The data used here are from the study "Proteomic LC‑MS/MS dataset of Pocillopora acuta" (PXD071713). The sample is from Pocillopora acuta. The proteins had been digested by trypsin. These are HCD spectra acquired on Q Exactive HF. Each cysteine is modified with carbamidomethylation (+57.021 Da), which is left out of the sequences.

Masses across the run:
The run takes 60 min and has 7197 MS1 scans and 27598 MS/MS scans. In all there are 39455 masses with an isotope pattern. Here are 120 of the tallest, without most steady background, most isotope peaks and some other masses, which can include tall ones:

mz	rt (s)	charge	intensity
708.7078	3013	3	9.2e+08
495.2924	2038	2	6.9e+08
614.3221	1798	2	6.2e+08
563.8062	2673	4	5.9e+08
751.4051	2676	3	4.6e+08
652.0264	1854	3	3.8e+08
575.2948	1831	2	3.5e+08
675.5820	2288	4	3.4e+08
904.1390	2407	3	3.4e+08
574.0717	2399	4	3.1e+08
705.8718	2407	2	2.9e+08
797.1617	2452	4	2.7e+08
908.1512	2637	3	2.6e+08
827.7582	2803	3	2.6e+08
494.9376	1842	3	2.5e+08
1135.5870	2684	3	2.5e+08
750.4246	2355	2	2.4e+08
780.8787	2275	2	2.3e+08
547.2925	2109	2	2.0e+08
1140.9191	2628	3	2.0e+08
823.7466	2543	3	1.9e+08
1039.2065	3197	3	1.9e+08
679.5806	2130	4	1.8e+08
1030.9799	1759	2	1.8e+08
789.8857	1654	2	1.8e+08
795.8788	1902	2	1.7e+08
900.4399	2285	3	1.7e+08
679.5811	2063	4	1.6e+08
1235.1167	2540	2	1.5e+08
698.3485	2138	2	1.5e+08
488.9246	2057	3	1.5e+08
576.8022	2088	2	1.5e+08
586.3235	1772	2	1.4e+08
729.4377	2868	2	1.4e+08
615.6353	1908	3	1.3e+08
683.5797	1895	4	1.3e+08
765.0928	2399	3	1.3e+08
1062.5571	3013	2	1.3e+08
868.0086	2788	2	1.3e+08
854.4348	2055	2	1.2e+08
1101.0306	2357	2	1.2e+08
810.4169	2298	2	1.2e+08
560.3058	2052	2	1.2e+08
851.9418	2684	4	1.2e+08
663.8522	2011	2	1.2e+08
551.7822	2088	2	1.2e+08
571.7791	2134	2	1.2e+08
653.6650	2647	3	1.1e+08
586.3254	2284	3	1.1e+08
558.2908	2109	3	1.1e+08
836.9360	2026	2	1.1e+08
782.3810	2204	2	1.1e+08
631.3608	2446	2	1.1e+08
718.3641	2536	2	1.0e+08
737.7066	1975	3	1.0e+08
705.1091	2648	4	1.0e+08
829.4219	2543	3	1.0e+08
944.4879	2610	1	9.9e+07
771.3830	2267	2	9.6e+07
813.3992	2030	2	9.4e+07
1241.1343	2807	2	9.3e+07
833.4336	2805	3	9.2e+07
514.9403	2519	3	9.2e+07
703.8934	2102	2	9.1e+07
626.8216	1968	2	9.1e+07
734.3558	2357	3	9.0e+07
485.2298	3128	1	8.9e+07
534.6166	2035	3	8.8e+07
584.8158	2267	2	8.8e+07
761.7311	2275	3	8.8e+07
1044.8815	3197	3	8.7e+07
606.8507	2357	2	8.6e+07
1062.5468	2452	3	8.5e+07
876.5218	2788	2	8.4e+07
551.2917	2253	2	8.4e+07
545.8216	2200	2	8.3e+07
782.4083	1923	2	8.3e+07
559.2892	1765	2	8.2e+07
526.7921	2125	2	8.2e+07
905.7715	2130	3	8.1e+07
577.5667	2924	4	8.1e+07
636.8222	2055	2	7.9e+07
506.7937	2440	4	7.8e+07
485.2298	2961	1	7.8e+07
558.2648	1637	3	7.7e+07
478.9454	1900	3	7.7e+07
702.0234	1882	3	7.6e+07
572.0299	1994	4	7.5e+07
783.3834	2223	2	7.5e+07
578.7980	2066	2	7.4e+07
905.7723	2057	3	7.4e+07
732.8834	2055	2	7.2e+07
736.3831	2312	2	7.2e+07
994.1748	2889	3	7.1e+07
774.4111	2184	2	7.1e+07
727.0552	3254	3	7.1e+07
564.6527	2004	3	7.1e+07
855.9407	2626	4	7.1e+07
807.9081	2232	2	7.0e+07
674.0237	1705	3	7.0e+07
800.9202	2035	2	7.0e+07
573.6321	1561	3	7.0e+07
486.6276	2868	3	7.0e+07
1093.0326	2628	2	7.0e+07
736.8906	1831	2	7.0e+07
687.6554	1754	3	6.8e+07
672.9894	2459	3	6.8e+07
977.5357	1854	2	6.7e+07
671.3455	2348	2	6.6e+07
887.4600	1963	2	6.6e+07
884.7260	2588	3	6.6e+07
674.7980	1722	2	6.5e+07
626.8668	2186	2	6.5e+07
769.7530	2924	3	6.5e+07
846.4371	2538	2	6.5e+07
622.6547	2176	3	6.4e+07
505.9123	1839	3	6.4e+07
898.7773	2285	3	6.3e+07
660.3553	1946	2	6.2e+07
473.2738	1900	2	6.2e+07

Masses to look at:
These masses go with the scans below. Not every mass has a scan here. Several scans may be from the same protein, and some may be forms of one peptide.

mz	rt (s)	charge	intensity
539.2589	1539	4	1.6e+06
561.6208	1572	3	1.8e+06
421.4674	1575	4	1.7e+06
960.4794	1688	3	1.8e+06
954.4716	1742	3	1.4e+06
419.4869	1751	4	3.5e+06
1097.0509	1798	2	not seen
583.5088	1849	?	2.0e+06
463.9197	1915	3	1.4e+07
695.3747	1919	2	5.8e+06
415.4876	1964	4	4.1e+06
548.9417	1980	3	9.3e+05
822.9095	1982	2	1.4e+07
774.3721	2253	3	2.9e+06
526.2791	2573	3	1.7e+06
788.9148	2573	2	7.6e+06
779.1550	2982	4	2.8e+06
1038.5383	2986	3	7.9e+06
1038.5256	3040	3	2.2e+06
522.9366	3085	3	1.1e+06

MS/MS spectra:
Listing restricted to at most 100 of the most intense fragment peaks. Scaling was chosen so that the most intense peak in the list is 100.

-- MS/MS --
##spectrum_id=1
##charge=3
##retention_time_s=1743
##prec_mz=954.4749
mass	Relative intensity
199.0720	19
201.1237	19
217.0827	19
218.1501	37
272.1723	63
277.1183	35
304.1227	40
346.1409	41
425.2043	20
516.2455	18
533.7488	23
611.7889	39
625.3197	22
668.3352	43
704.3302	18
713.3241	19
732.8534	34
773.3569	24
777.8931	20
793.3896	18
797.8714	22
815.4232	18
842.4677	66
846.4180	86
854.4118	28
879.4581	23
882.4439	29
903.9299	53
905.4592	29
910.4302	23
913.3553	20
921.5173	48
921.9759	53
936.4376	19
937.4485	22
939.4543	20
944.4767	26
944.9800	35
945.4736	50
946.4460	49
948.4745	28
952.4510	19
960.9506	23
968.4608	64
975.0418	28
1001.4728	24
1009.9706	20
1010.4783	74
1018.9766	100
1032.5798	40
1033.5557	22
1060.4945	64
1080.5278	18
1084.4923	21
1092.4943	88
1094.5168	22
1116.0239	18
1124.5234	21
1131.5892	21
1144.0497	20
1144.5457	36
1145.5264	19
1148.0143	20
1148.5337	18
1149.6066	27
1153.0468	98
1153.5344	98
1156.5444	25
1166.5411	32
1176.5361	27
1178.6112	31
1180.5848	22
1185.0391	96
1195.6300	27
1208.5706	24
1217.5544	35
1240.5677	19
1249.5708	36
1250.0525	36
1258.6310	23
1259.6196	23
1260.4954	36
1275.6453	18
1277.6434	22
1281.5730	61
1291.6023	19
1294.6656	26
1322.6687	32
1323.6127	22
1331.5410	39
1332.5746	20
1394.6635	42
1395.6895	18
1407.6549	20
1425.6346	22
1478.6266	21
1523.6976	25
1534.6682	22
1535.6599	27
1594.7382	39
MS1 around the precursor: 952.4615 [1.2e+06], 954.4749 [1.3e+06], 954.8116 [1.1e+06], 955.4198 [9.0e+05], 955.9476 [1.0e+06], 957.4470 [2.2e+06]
Labelled peaks: y2-NH3 at 201.1237; y2 at 218.1501; b13++ at 704.3302; b15-H2O++ at 793.3896; y8 at 842.4677; b17++ at 910.4302; b9 at 913.3553; prec-H2O+++ at 948.4745; b18-NH3++ at 952.4510; b18++ at 960.9506; y18++ at 975.0418; b19-H2O++ at 1001.4728; b19++ at 1010.4783; b21++ at 1094.5168; b22++ at 1144.0497; b22++ isotope at 1144.5457; y21++ at 1149.6066; b23++ at 1208.5706; y12 at 1258.6310; b13 at 1407.6549
Ranked matches:
#1 SMSNSGPHDLRPQPVTDTVPAVELDAK (90%)
Source protein: Transketolase (pdam_00003282, A0A3M6TIH2, Pocillopora damicornis)

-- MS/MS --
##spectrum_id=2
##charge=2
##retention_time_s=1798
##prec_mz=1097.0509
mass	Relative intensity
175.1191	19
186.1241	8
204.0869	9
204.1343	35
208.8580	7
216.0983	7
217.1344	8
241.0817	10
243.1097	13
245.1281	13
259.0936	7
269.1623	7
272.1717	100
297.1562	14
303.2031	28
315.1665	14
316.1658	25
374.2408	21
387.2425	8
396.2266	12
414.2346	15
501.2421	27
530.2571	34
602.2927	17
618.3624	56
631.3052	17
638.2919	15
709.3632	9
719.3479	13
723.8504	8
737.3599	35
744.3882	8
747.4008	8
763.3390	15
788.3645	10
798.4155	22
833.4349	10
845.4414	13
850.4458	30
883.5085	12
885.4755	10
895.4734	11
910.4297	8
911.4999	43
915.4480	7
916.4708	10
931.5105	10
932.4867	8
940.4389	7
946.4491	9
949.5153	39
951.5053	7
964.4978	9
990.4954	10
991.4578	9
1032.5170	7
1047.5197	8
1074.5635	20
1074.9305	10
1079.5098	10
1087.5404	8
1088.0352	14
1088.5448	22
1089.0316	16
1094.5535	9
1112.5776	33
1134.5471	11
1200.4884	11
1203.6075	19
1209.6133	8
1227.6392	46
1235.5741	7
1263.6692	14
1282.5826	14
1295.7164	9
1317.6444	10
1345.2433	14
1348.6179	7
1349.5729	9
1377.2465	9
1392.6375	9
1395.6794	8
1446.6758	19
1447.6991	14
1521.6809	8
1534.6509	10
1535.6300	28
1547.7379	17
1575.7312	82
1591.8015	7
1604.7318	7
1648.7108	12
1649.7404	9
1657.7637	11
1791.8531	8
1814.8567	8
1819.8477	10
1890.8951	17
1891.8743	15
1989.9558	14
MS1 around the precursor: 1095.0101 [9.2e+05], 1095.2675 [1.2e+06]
Labelled peaks: y2-H2O at 186.1241; y2 at 204.1343; y3 at 303.2031; PFA internal at 316.1658; y4 at 374.2408; b5 at 501.2421; b6 at 602.2927; y6 at 618.3624; b13++ at 723.8504; y7 at 747.4008; b14++ at 788.3645; b8 at 798.4155; b16++ at 910.4297; b9 at 911.4999; y9 at 990.4954; b10 at 1074.5635; prec-H2O++ at 1088.0352; prec-NH3++ at 1088.5448; b11 at 1203.6075; y11 at 1282.5826; b12 at 1317.6444; y12 at 1395.6794; b13 at 1446.6758; a14 at 1547.7379; b14 at 1575.7312; y14 at 1591.8015; a16 at 1791.8531; b16 at 1819.8477; b17 at 1890.8951; b18 at 1989.9558
Ranked matches:
#1 ATRGDTPVIYENEEPFAVGK (90%)
Source protein: Transketolase (pdam_00003282, A0A3M6TIH2, Pocillopora damicornis)

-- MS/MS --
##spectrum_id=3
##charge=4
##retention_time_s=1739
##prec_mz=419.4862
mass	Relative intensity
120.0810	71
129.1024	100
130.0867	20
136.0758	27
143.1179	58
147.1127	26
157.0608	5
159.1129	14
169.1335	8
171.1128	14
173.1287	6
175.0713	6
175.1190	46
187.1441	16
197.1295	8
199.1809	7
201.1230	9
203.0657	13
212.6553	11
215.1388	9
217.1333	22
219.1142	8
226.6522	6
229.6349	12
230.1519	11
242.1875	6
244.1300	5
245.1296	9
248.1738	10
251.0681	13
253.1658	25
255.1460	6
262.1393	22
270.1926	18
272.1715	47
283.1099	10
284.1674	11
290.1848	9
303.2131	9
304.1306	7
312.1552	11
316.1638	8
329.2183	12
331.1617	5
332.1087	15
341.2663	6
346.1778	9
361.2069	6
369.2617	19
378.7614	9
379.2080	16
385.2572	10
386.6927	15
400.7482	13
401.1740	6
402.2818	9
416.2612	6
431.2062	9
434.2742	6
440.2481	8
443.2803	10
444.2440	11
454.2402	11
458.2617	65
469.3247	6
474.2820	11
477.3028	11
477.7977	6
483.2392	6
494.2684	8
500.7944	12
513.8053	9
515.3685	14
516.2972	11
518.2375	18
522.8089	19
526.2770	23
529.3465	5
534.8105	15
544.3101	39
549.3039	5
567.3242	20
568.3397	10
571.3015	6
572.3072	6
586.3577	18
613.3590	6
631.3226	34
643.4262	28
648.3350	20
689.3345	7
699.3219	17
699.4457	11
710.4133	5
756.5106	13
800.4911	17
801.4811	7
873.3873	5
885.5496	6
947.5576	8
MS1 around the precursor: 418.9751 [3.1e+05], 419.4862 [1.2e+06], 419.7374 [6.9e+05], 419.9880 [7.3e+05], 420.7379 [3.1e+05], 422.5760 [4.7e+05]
Labelled peaks: imm. F at 120.0810; y1-H2O at 129.1024; y1-NH3 at 130.0867; y1 at 147.1127; y4++ at 229.6349; y2-H2O at 244.1300; b2-NH3 at 253.1658; y2 at 262.1393; b2 at 270.1926; PVD internal at 312.1552; b5++ at 316.1638; a3 at 341.2663; PFT internal at 346.1778; y3 at 361.2069; b3 at 369.2617; y7++ at 400.7482; y4-H2O at 440.2481; y4 at 458.2617; y8++ at 474.2820; y9-H2O++ at 513.8053; b4 at 516.2972; RVM[+15.9949]D internal at 518.2375; y9++ at 522.8089; b5-CH4SO at 567.3242; y5-H2O at 568.3397; y5 at 586.3577; b5 at 631.3226; y6 at 699.4457; y7 at 800.4911; y8 at 947.5576
Ranked matches:
#1 IRVM[+15.9949]DPFTLKPVDK (99%)
Source protein: Transketolase (pdam_00003282, A0A3M6TIH2, Pocillopora damicornis)

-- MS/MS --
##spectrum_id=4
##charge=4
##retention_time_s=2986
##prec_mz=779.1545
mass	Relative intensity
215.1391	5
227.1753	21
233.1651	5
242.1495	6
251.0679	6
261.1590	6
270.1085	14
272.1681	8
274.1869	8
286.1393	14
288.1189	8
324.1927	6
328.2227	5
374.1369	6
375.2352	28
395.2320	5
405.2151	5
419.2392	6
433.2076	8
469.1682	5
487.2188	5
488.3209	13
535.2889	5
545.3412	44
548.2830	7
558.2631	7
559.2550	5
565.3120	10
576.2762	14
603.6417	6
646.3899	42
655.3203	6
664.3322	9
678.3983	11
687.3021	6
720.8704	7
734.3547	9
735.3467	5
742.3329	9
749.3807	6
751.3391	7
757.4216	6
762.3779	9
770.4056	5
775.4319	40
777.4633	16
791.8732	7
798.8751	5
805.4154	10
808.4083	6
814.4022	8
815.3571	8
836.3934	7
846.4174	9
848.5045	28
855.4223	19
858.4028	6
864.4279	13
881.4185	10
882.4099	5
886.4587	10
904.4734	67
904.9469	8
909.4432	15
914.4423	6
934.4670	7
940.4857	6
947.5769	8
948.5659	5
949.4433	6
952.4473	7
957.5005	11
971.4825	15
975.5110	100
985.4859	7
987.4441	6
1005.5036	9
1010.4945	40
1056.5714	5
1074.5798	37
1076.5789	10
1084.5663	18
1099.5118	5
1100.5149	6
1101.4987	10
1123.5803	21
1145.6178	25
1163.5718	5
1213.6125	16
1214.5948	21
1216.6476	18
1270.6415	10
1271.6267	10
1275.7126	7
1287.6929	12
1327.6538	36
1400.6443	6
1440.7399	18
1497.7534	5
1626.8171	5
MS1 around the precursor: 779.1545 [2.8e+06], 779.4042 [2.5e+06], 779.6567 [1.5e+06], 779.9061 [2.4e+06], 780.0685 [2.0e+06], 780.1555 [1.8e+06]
Labelled peaks: LT internal at 215.1391; b2 at 227.1753; VAA internal at 242.1495; GET-H2O internal at 270.1085; y2 at 274.1869; GET internal at 288.1189; b3 at 328.2227; y3 at 375.2352; y4 at 488.3209; y5 at 545.3412; y6 at 646.3899; b12-H2O++ at 655.3203; b12++ at 664.3322; b13++ at 720.8704; b14++ at 749.3807; y7-H2O at 757.4216; y7 at 775.4319; b16-H2O++ at 855.4223; b16++ at 864.4279; y8-H2O at 886.4587; y8 at 904.4734; b18-H2O++ at 940.4857; y9-H2O at 957.5005; b8 at 971.4825; y9 at 975.5110; y10-H2O at 1056.5714; y10 at 1074.5798; b9 at 1084.5663; y11 at 1145.6178; b10 at 1213.6125; y12 at 1216.6476; b11 at 1270.6415; y13 at 1287.6929; b12 at 1327.6538; b13 at 1440.7399; b14 at 1497.7534; b15 at 1626.8171
Ranked matches:
#1 ILTVEDHYIEGGIGETVAAAVAEETGITVR (99%)
Source protein: Transketolase (pdam_00003282, A0A3M6TIH2, Pocillopora damicornis)

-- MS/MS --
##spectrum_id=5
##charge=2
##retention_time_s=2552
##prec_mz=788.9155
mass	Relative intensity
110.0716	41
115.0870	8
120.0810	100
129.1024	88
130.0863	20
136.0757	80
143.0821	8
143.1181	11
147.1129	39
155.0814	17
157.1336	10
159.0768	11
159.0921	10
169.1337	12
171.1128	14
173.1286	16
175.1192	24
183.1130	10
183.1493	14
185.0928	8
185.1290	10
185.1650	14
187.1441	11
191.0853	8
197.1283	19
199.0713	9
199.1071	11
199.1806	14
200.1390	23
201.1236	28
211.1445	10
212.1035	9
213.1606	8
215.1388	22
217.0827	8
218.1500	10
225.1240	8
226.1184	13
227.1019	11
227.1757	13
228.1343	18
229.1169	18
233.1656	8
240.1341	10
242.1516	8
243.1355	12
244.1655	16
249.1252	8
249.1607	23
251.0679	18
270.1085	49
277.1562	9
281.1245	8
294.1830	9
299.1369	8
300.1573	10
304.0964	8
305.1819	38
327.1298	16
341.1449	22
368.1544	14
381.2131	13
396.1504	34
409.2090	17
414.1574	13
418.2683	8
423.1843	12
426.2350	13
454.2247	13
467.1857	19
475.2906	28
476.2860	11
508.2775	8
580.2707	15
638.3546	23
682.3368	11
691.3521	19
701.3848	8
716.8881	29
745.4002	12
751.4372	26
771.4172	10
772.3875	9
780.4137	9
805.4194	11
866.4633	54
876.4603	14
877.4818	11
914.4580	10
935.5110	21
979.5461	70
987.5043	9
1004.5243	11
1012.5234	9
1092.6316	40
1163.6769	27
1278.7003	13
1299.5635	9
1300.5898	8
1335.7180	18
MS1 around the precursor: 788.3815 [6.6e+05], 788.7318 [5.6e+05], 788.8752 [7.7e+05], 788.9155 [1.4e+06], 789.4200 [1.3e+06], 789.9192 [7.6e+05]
Labelled peaks: y1-H2O at 129.1024; y1-NH3 at 130.0863; imm. Y at 136.0757; y1 at 147.1129; y2-H2O at 200.1390; y2-NH3 at 201.1236; GPG internal at 212.1035; y2 at 218.1500; PGD internal at 270.1085; b4-H2O at 281.1245; b4 at 299.1369; DAL internal at 300.1573; y3 at 305.1819; GPGD internal at 327.1298; PGDA internal at 341.1449; b5-H2O at 396.1504; b5 at 414.1574; y4 at 418.2683; b6-H2O at 467.1857; y5 at 475.2906; b7-H2O at 580.2707; y6 at 638.3546; y14++ at 716.8881; y15++ at 745.4002; y7 at 751.4372; y8 at 866.4633; y9 at 979.5461; y10 at 1092.6316; y11 at 1163.6769; y12 at 1278.7003; y13 at 1335.7180
Ranked matches:
#1 SGPGDALLDLYGISAK (99%)
Source protein: Transketolase (pdam_00003282, A0A3M6TIH2, Pocillopora damicornis)

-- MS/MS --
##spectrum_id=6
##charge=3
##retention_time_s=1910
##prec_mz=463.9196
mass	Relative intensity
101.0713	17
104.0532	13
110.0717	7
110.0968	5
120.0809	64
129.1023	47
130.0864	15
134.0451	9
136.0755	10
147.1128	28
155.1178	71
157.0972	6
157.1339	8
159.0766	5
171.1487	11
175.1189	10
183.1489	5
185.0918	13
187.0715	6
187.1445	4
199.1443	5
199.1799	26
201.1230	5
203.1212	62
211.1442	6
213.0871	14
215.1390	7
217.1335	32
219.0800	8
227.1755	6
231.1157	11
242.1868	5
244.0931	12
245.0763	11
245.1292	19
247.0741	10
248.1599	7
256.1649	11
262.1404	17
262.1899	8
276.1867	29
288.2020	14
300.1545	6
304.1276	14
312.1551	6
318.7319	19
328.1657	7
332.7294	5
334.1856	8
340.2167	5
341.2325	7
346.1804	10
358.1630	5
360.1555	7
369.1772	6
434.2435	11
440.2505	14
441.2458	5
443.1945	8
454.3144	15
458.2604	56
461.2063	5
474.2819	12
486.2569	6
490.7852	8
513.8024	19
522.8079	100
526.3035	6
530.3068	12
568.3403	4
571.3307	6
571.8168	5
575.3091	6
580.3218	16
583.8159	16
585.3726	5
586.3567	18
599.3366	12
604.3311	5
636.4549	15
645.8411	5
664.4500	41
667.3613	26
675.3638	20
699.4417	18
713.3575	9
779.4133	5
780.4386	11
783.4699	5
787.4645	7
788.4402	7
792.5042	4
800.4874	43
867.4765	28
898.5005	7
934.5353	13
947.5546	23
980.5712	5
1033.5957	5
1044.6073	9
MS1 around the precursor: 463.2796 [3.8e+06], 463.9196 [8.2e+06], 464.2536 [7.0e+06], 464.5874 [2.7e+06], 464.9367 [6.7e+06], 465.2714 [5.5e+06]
Against scan 3, this peptide measures about 285.18 Da lighter. Shared peaks include that scan's y2, y4, y5, y6, y7, y8, y8++ and y9++. Moved by the same mass: scan 3's b4 to 231.1157 (b2 here).
Labelled peaks: imm. M at 104.0532; imm. F at 120.0809; y1-H2O at 129.1023; y1-NH3 at 130.0864; y1 at 147.1128; a2 at 203.1212; b2 at 231.1157; y2 at 262.1404; PVD internal at 312.1551; DPF internal at 360.1555; y4-H2O at 440.2505; b4 at 443.1945; y4 at 458.2604; DPFT internal at 461.2063; y8++ at 474.2819; y9-H2O++ at 513.8024; y9++ at 522.8079; y5-H2O at 568.3403; y10++ at 580.3218; y5 at 586.3567; y11++ at 645.8411; y6 at 699.4417; y7 at 800.4874; y8 at 947.5546; y9 at 1044.6073
Ranked matches:
#1 VMDPFTLKPVDK (99%)
Source protein: Transketolase (pdam_00003282, A0A3M6TIH2, Pocillopora damicornis)

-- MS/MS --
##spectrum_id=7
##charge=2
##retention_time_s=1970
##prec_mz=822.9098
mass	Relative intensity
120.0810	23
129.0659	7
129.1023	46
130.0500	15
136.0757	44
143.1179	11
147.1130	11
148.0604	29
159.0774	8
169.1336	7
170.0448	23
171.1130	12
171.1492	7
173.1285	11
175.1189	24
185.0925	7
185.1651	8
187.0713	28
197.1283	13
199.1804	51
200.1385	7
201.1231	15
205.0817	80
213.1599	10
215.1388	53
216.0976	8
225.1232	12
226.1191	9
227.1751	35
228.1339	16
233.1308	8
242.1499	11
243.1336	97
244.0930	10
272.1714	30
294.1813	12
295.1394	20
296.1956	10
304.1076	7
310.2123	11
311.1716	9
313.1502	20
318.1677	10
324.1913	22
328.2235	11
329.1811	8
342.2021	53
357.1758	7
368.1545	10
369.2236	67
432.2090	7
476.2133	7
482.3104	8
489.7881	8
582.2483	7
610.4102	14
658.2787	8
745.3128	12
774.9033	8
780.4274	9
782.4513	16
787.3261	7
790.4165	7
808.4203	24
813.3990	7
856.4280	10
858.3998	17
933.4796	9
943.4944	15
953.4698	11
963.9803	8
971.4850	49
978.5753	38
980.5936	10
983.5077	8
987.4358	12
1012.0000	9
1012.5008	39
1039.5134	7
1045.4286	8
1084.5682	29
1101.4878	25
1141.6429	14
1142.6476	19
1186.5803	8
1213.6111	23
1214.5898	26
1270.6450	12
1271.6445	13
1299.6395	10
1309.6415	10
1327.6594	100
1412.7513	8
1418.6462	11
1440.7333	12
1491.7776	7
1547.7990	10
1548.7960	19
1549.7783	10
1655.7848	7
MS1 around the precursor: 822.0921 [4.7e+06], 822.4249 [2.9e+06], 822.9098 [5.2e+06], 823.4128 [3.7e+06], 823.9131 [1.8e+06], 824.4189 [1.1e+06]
Against scan 4, this peptide measures about 1468.78 Da lighter. Recurring here: that scan's b2, b3, b8, b9, b10, b12 and b13.
Labelled peaks: y1-H2O at 130.0500; imm. Y at 136.0757; y1 at 148.0604; y2-H2O at 187.0713; a2 at 199.1804; y2 at 205.0817; b2 at 227.1751; GGI internal at 228.1339; EGG internal at 244.0930; b3-H2O at 310.2123; y3 at 318.1677; b3 at 328.2235; y4-H2O at 357.1758; y5 at 432.2090; a7 at 780.4274; b7-H2O at 790.4165; b7 at 808.4203; a8 at 943.4944; b8-H2O at 953.4698; b8 at 971.4850; b9 at 1084.5682; b10 at 1213.6111; b12-H2O at 1309.6415; b12 at 1327.6594; a13 at 1412.7513; y13 at 1418.6462; b13 at 1440.7333
Ranked matches:
#1 ILTVEDHYIEGGIGE (98%)
Source protein: Transketolase (pdam_00003282, A0A3M6TIH2, Pocillopora damicornis)

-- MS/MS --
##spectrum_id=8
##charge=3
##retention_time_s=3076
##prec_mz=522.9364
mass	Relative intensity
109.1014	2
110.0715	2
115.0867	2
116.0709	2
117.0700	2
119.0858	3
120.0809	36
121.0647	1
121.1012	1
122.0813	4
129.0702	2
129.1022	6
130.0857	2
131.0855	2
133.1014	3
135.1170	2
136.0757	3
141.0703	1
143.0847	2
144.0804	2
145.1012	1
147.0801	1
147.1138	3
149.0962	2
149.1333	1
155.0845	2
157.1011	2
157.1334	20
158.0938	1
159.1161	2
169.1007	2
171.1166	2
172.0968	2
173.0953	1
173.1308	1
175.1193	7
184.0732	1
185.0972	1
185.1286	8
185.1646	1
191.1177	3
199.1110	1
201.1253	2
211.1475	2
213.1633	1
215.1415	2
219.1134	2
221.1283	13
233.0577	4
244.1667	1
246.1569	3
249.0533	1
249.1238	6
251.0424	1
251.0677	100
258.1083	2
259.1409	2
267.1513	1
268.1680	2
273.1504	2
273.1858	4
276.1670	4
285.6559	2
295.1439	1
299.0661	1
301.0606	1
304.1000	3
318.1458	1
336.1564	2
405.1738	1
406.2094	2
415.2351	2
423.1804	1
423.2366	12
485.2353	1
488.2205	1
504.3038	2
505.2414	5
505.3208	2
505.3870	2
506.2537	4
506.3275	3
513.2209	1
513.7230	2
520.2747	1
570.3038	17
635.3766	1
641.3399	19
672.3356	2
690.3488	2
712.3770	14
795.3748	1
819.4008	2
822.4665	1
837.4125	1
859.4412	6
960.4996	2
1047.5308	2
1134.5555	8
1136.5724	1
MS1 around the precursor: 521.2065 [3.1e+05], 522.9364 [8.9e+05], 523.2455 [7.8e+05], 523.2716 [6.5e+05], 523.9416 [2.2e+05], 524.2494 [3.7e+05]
Labelled peaks: imm. F at 120.0809; a2 at 157.1334; y1-NH3 at 158.0938; y1 at 175.1193; b2 at 185.1286; y2-NH3 at 259.1409; b3-H2O at 268.1680; y2 at 276.1670; y4++ at 285.6559; TFS-H2O internal at 318.1458; TFS internal at 336.1564; y3-NH3 at 406.2094; b4-H2O at 415.2351; y3 at 423.2366; b5 at 520.2747; y4 at 570.3038; y5 at 641.3399; b7-H2O at 690.3488; y6 at 712.3770; b8-H2O at 837.4125; y7 at 859.4412; y8 at 960.4996; y9 at 1047.5308; y10 at 1134.5555
Ranked matches:
#1 AITFSSTFAAFFTR (99%)
Source protein: Transketolase (pdam_00003282, A0A3M6TIH2, Pocillopora damicornis)

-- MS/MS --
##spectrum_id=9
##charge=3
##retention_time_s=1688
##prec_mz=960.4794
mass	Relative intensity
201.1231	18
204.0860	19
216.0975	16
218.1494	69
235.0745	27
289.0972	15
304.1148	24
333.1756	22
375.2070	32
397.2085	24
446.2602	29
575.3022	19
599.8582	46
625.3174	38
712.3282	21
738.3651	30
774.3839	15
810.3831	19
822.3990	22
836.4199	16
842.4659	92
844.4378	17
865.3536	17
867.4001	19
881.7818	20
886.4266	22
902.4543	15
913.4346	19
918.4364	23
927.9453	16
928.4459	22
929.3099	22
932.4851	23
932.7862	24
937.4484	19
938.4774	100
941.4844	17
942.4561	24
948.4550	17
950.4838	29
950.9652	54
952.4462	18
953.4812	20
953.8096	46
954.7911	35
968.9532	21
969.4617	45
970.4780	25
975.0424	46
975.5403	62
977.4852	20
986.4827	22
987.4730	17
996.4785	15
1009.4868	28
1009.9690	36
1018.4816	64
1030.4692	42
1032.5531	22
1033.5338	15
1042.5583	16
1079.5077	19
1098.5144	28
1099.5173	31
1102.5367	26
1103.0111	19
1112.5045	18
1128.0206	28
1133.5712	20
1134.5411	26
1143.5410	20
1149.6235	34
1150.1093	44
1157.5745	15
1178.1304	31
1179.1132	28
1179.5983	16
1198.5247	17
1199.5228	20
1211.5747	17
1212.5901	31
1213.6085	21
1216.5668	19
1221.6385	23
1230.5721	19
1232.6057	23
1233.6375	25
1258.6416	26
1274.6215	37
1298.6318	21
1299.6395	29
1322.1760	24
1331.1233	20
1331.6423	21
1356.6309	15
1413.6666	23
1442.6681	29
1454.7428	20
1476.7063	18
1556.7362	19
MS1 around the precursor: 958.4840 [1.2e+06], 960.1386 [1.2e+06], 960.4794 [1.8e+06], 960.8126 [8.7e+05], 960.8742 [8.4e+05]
Labelled peaks: y2-NH3 at 201.1231; y2 at 218.1494; b2 at 235.0745; y3 at 333.1756; PAVE internal at 397.2085; y4 at 446.2602; y5 at 575.3022; PAVELD internal at 625.3174; b13++ at 712.3282; b15++ at 810.3831; y8 at 842.4659; y25+++ at 881.7818; b17++ at 918.4364; prec-CH4SO+++ at 938.4774; prec-H2O+++ at 953.8096; b18++ at 968.9532; b18++ isotope at 969.4617; y18++ at 975.0424; y18++ isotope at 975.5403; b19-H2O++ at 1009.4868; b19-NH3++ at 1009.9690; b19++ at 1018.4816; y19++ at 1032.5531; y10 at 1042.5583; b21++ at 1102.5367; b22-NH3++ at 1143.5410; y21++ at 1149.6235; y22++ at 1178.1304; b11 at 1198.5247; b11 isotope at 1199.5228; b23++ at 1216.5668; y23++ at 1221.6385; y12 at 1258.6416; y25++ at 1322.1760
Ranked matches:
#1 SM[+15.9949]SNSGPHDLRPQPVTDTVPAVELDAK picked at isotope +2 (99%)
Source protein: Transketolase (pdam_00003282, A0A3M6TIH2, Pocillopora damicornis)

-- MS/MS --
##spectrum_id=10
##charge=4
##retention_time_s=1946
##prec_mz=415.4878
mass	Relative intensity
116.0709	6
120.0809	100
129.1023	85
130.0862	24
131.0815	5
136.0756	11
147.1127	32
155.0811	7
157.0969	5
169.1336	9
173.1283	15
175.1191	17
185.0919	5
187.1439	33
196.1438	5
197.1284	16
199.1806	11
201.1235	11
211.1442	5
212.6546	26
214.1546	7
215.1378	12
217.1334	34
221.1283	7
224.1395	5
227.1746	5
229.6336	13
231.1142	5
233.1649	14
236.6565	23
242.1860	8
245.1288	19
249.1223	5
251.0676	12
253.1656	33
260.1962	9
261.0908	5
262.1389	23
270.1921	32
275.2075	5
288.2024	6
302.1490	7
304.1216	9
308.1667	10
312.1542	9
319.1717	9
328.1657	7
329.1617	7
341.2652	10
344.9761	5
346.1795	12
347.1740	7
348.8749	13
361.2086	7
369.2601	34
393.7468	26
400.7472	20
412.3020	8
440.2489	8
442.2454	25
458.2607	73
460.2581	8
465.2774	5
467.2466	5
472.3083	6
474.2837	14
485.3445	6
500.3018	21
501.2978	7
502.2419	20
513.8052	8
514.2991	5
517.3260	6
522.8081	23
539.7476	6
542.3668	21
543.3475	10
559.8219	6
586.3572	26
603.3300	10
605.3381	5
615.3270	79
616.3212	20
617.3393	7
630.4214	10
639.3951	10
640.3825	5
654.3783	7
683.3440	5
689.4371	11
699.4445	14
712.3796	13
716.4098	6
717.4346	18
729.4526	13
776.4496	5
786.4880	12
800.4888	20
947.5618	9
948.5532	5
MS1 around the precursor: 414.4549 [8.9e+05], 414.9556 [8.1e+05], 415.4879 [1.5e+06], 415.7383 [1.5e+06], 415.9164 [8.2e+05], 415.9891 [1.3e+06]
Against scan 3, the neutral mass is about 15.99 Da lighter. Shared peaks include scan 3's y4++, y5, y6, y7, y7++, y8, y8++ and y9++. Shifted by that mass, divided by the ion's charge: scan 3's b4 to 500.3018, b5 to 615.3270, b5++ to 308.1667.
Labelled peaks: imm. F at 120.0809; y1-H2O at 129.1023; y1-NH3 at 130.0862; y1 at 147.1127; PV-CO internal at 169.1336; TL-CO internal at 187.1439; PV internal at 197.1284; TL internal at 215.1378; PF-CO internal at 217.1334; FT-CO internal at 221.1283; y4++ at 229.6336; VM internal at 231.1142; LK internal at 242.1860; PF internal at 245.1288; FT internal at 249.1223; b2-NH3 at 253.1656; y2 at 262.1389; b2 at 270.1921; b5++ at 308.1667; PVD internal at 312.1542; a3 at 341.2652; y9+++ at 348.8749; y3 at 361.2086; b3 at 369.2601; y7++ at 400.7472; y4-H2O at 440.2489; y4 at 458.2607; y8-H2O++ at 465.2774; a4 at 472.3083; y8++ at 474.2837; b4 at 500.3018; RVMD internal at 502.2419; y9-H2O++ at 513.8052; y9-NH3++ at 514.2991; y9++ at 522.8081; y5 at 586.3572; b5 at 615.3270; y6 at 699.4445; b6 at 712.3796; y7 at 800.4888; y8 at 947.5618
Ranked matches:
#1 IRVMDPFTLKPVDK (99%)
Source protein: Transketolase (pdam_00003282, A0A3M6TIH2, Pocillopora damicornis)

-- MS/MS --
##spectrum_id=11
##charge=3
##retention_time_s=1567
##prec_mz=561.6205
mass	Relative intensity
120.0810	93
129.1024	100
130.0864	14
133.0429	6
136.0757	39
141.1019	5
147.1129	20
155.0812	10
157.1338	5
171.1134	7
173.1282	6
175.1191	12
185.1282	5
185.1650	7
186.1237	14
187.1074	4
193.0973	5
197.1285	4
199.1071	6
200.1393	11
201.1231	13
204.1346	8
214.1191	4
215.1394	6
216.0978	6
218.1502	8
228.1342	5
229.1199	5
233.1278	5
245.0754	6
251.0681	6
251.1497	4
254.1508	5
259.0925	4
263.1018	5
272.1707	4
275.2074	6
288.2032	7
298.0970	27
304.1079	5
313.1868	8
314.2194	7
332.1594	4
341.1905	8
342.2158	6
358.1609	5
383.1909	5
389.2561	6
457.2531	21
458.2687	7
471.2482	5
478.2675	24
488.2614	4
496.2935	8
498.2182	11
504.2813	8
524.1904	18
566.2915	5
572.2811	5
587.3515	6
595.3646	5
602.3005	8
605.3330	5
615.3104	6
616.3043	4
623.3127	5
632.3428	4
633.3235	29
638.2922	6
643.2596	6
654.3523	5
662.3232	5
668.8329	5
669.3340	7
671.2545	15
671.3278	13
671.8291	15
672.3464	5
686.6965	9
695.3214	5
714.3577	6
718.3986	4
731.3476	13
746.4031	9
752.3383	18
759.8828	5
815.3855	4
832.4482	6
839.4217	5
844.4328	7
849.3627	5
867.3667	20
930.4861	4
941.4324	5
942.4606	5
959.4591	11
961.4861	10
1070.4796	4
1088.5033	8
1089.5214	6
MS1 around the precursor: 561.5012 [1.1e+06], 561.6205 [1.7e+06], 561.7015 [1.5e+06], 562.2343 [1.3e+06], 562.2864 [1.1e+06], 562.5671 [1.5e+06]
Labelled peaks: imm. F at 120.0810; y1-H2O at 129.1024; y1-NH3 at 130.0864; y1 at 147.1129; b2 at 186.1237; y2-NH3 at 187.1074; y2 at 204.1346; GVP internal at 254.1508; a4 at 314.2194; y3 at 341.1905; b4 at 342.2158; EDL internal at 358.1609; PGVE internal at 383.1909; y4 at 488.2614; b6 at 496.2935; PGVED internal at 498.2182; b7 at 595.3646; y5 at 602.3005; y12-H2O++ at 662.3232; y12++ at 671.3278; b13++ at 671.8291; y6 at 731.3476; b9 at 839.4217; y7 at 844.4328; y8 at 959.4591; y9-H2O at 1070.4796; y9 at 1088.5033
Ranked matches:
#1 GKGVPGVEDLENFHGK (99%)
Source protein: Transketolase (pdam_00003282, A0A3M6TIH2, Pocillopora damicornis)
Likely co-fragmented peptide: HCPEFFDGGCPYAK, charge 3, m/z 562.23; its peaks: y2 at 218.1502; b2 at 298.0970; y4 at 478.2675; b4 at 524.1904; y6 at 695.3214; y7 at 752.3383; y8 at 867.3667

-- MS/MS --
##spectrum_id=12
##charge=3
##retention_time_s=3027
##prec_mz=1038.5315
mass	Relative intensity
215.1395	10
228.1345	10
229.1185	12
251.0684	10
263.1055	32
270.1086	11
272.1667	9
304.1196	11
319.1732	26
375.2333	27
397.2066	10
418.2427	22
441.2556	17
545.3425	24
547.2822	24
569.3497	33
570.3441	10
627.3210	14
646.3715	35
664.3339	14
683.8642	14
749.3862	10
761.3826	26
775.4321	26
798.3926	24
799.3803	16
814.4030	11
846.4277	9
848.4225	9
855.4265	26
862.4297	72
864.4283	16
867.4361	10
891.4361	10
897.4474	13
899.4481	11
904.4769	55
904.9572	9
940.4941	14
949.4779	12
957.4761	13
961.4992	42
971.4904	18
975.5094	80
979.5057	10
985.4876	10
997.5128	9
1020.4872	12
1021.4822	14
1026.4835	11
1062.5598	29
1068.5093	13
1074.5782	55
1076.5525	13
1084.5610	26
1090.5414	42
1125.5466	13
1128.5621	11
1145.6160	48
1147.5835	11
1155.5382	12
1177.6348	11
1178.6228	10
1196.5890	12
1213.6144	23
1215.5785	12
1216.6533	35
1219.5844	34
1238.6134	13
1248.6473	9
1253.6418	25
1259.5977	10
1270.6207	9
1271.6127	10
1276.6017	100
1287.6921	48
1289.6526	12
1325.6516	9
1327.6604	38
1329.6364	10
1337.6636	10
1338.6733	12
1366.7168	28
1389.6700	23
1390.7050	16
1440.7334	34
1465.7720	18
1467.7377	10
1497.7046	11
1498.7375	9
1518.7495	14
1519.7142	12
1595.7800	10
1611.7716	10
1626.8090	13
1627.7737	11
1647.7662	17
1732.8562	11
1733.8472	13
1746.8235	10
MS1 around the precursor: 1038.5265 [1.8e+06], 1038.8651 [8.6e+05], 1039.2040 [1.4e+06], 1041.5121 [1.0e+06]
The same neutral mass as scan 4, in a different charge state. Recurring here: scan 4's y5, y7, y8, y9, y10, y11, y12 and y13.
Labelled peaks: GGI internal at 228.1345; y3 at 375.2333; y5 at 545.3425; b12++ at 664.3339; b14++ at 749.3862; y7 at 775.4321; b16-H2O++ at 855.4265; b16++ at 864.4283; y8 at 904.4769; b17-H2O++ at 904.9572; b18-H2O++ at 940.4941; b18++ at 949.4779; b8 at 971.4904; y9 at 975.5094; y10 at 1074.5782; b9 at 1084.5610; y11 at 1145.6160; b10 at 1213.6144; y12 at 1216.6533; b11 at 1270.6207; y13 at 1287.6921; b12 at 1327.6604; b13 at 1440.7334; b15 at 1626.8090
Ranked matches:
#1 ILTVEDHYIEGGIGETVAAAVAEETGITVR (90%)
Source protein: Transketolase (pdam_00003282, A0A3M6TIH2, Pocillopora damicornis)
Likely co-fragmented peptide: KPPFVPGLECAGIVEELGEEVTDVEVGSR, charge 3, m/z 1038.19; its peaks: y3 at 319.1732; y4 at 418.2427; y5 at 547.2822; y7 at 761.3826; y8 at 862.4297; y9 at 961.4992; y10 at 1090.5414; y11 at 1219.5844; b12 at 1253.6418; y12 at 1276.6017; b13 at 1366.7168; y15 at 1647.7662

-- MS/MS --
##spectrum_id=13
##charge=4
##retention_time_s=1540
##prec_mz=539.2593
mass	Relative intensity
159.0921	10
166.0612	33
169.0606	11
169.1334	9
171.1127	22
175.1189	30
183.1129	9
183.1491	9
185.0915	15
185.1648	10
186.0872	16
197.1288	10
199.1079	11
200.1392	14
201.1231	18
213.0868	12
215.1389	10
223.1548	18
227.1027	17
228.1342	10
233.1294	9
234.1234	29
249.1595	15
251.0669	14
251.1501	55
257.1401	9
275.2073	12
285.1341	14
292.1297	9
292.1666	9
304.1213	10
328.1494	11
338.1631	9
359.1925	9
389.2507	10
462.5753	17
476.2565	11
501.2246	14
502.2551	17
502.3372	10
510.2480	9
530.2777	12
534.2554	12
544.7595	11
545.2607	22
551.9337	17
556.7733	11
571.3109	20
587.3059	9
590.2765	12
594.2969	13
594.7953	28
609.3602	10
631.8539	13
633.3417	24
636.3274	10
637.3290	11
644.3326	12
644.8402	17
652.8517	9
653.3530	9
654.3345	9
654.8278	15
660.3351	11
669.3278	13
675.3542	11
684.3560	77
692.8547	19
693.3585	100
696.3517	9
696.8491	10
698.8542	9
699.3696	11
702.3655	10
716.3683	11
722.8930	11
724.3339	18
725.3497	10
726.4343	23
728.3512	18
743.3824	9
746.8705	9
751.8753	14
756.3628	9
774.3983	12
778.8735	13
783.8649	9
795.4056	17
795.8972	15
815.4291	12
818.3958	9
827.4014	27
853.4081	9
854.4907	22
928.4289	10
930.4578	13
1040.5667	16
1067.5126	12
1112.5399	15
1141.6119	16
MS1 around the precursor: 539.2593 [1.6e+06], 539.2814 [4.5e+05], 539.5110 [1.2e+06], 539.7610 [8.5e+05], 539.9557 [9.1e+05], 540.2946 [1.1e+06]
Labelled peaks: b2 at 171.1127; y2 at 275.2073; b5 at 501.2246; y8++ at 534.2554; y13+++ at 551.9337; y14+++ at 590.2765; y10++ at 654.8278; y11-CH4SO++ at 696.3517; y11-CH4SO++ isotope at 696.8491; y11++ at 728.3512; y12-CH4SO++ at 746.8705; y12++ at 778.8735; y13-CH4SO++ at 795.4056; y6 at 815.4291; y13-H2O++ at 818.3958; y13++ at 827.4014; y15++ at 928.4289; y7 at 930.4578; y8 at 1067.5126
Ranked matches:
#1 LGQSDPTM[+15.9949]LQHDFETYKK (90%)
Source protein: Transketolase (pdam_00003282, A0A3M6TIH2, Pocillopora damicornis)
Likely co-fragmented peptide: IHPETWQSHITLR, charge 3, m/z 539.96; its peaks: y1 at 175.1189; b2 at 251.1501; y3 at 389.2507; y4 at 502.3372; y8 at 1040.5667; y9 at 1141.6119

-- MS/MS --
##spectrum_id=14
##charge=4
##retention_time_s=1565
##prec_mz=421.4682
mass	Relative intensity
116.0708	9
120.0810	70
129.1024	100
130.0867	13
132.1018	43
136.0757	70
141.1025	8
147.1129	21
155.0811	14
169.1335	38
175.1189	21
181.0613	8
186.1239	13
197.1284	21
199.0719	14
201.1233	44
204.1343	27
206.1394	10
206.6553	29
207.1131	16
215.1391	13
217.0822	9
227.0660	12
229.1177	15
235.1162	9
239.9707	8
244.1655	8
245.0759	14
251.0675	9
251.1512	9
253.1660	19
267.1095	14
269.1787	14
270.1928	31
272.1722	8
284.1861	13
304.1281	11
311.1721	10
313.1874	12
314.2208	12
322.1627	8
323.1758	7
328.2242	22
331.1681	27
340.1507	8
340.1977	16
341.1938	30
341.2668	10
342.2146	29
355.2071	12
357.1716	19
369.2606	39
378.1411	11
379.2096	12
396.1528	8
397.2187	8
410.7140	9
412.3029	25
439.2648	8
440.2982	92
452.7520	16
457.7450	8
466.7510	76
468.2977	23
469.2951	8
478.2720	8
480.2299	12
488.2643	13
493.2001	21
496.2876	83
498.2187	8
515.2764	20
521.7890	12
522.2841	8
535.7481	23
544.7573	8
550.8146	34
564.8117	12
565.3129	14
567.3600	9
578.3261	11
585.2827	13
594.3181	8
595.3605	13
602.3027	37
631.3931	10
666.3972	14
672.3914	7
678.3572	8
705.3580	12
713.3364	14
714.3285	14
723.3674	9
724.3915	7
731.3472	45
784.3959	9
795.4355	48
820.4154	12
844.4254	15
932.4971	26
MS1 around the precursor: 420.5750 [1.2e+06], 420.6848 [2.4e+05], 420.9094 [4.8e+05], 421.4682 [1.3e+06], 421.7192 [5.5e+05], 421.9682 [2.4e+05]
The same neutral mass as scan 11, at another charge and at about the same time. The peaks in common include that scan's b7, y1, y2, y3, y4, y5, y6 and y7.
Labelled peaks: imm. F at 120.0810; y1-H2O at 129.1024; y1-NH3 at 130.0867; y1 at 147.1129; b2 at 186.1239; y2 at 204.1343; GVPG internal at 311.1721; a4 at 314.2208; y3 at 341.1938; b4 at 342.2146; y6-H2O++ at 357.1716; b5 at 439.2648; b6-H2O at 478.2720; y8++ at 480.2299; y4 at 488.2643; b6 at 496.2876; PGVED internal at 498.2187; y9-H2O++ at 535.7481; y9++ at 544.7573; a7 at 567.3600; b7-NH3 at 578.3261; y5-NH3 at 585.2827; b7 at 595.3605; y5 at 602.3027; y6-H2O at 713.3364; y6-NH3 at 714.3285; b8 at 724.3915; y6 at 731.3472; y7 at 844.4254
Ranked matches:
#1 GKGVPGVEDLENFHGK (99%)
Source protein: Transketolase (pdam_00003282, A0A3M6TIH2, Pocillopora damicornis)

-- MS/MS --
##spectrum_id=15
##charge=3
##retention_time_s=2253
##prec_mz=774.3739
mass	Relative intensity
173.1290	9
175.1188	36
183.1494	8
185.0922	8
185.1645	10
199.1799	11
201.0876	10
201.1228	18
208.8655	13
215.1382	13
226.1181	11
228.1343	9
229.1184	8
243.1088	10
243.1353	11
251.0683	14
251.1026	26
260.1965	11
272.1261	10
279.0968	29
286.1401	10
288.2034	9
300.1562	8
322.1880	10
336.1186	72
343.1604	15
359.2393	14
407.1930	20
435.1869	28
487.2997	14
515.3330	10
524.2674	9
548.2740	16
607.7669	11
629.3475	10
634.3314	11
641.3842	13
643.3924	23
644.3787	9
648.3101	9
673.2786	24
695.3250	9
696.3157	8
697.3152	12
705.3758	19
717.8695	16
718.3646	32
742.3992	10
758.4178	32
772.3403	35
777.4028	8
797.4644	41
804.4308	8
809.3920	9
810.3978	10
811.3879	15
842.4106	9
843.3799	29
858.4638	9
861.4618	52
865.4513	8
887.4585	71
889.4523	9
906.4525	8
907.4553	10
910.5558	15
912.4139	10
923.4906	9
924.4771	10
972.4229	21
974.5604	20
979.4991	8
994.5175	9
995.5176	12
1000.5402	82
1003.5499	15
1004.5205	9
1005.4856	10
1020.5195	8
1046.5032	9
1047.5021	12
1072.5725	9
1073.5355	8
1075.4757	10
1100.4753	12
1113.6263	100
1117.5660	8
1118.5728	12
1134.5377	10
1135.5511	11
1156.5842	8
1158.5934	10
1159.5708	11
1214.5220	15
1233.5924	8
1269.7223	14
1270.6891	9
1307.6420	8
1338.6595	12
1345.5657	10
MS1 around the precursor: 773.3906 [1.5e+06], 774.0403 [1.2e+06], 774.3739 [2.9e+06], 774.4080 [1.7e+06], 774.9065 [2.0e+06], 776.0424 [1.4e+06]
Labelled peaks: y1 at 175.1188; y5 at 487.2997; b10++ at 607.7669; y6 at 634.3314; b5 at 673.2786; y7 at 705.3758; b6 at 772.3403; y9-CH4SO at 797.4644; y8 at 804.4308; b7 at 843.3799; y9 at 861.4618; b8 at 972.4229; y10 at 974.5604; b9 at 1100.4753; b10 at 1214.5220; b11 at 1345.5657
Ranked matches:
#1 HVECFVAEQNMIGVAM[+15.9949]GLAAR picked at isotope +2 (99%)
Source protein: Transketolase (pdam_00003282, A0A3M6TIH2, Pocillopora damicornis)

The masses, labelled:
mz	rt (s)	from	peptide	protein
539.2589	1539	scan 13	LGQSDPTM[+15.9949]LQHDFETYKK	Transketolase (A0A3M6TIH2)
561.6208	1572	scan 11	GKGVPGVEDLENFHGK	Transketolase (A0A3M6TIH2)
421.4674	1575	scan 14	GKGVPGVEDLENFHGK	Transketolase (A0A3M6TIH2)
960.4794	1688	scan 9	SM[+15.9949]SNSGPHDLRPQPVTDTVPAVELDAK picked at isotope +2	Transketolase (A0A3M6TIH2)
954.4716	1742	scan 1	SMSNSGPHDLRPQPVTDTVPAVELDAK	Transketolase (A0A3M6TIH2)
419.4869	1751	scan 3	IRVM[+15.9949]DPFTLKPVDK	Transketolase (A0A3M6TIH2)
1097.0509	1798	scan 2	ATRGDTPVIYENEEPFAVGK	Transketolase (A0A3M6TIH2)
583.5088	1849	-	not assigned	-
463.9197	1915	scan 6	VMDPFTLKPVDK	Transketolase (A0A3M6TIH2)
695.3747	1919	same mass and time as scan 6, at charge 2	VMDPFTLKPVDK	Transketolase (A0A3M6TIH2)
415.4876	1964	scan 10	IRVMDPFTLKPVDK	Transketolase (A0A3M6TIH2)
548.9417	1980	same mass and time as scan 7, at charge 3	ILTVEDHYIEGGIGE	Transketolase (A0A3M6TIH2)
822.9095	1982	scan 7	ILTVEDHYIEGGIGE	Transketolase (A0A3M6TIH2)
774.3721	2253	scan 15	HVECFVAEQNMIGVAM[+15.9949]GLAAR picked at isotope +2	Transketolase (A0A3M6TIH2)
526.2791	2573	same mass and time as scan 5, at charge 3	SGPGDALLDLYGISAK	Transketolase (A0A3M6TIH2)
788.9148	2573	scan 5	SGPGDALLDLYGISAK	Transketolase (A0A3M6TIH2)
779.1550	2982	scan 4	ILTVEDHYIEGGIGETVAAAVAEETGITVR	Transketolase (A0A3M6TIH2)
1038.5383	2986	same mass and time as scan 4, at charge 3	ILTVEDHYIEGGIGETVAAAVAEETGITVR	Transketolase (A0A3M6TIH2)
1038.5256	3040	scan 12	ILTVEDHYIEGGIGETVAAAVAEETGITVR	Transketolase (A0A3M6TIH2)
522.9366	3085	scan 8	AITFSSTFAAFFTR	Transketolase (A0A3M6TIH2)

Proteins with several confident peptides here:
- Scans 1, 2, 3, 4, 5, 6, 7, 8, 9, 10, 11, 12, 13, 14 and 15: 11 peptides of Transketolase (pdam_00003282, A0A3M6TIH2, Pocillopora damicornis). These scans cover residues 188-205, 249-264, 280-306, 363-383, 386-399, 476-495, 533-546, 560-589 and 599-614 of its 623 residues.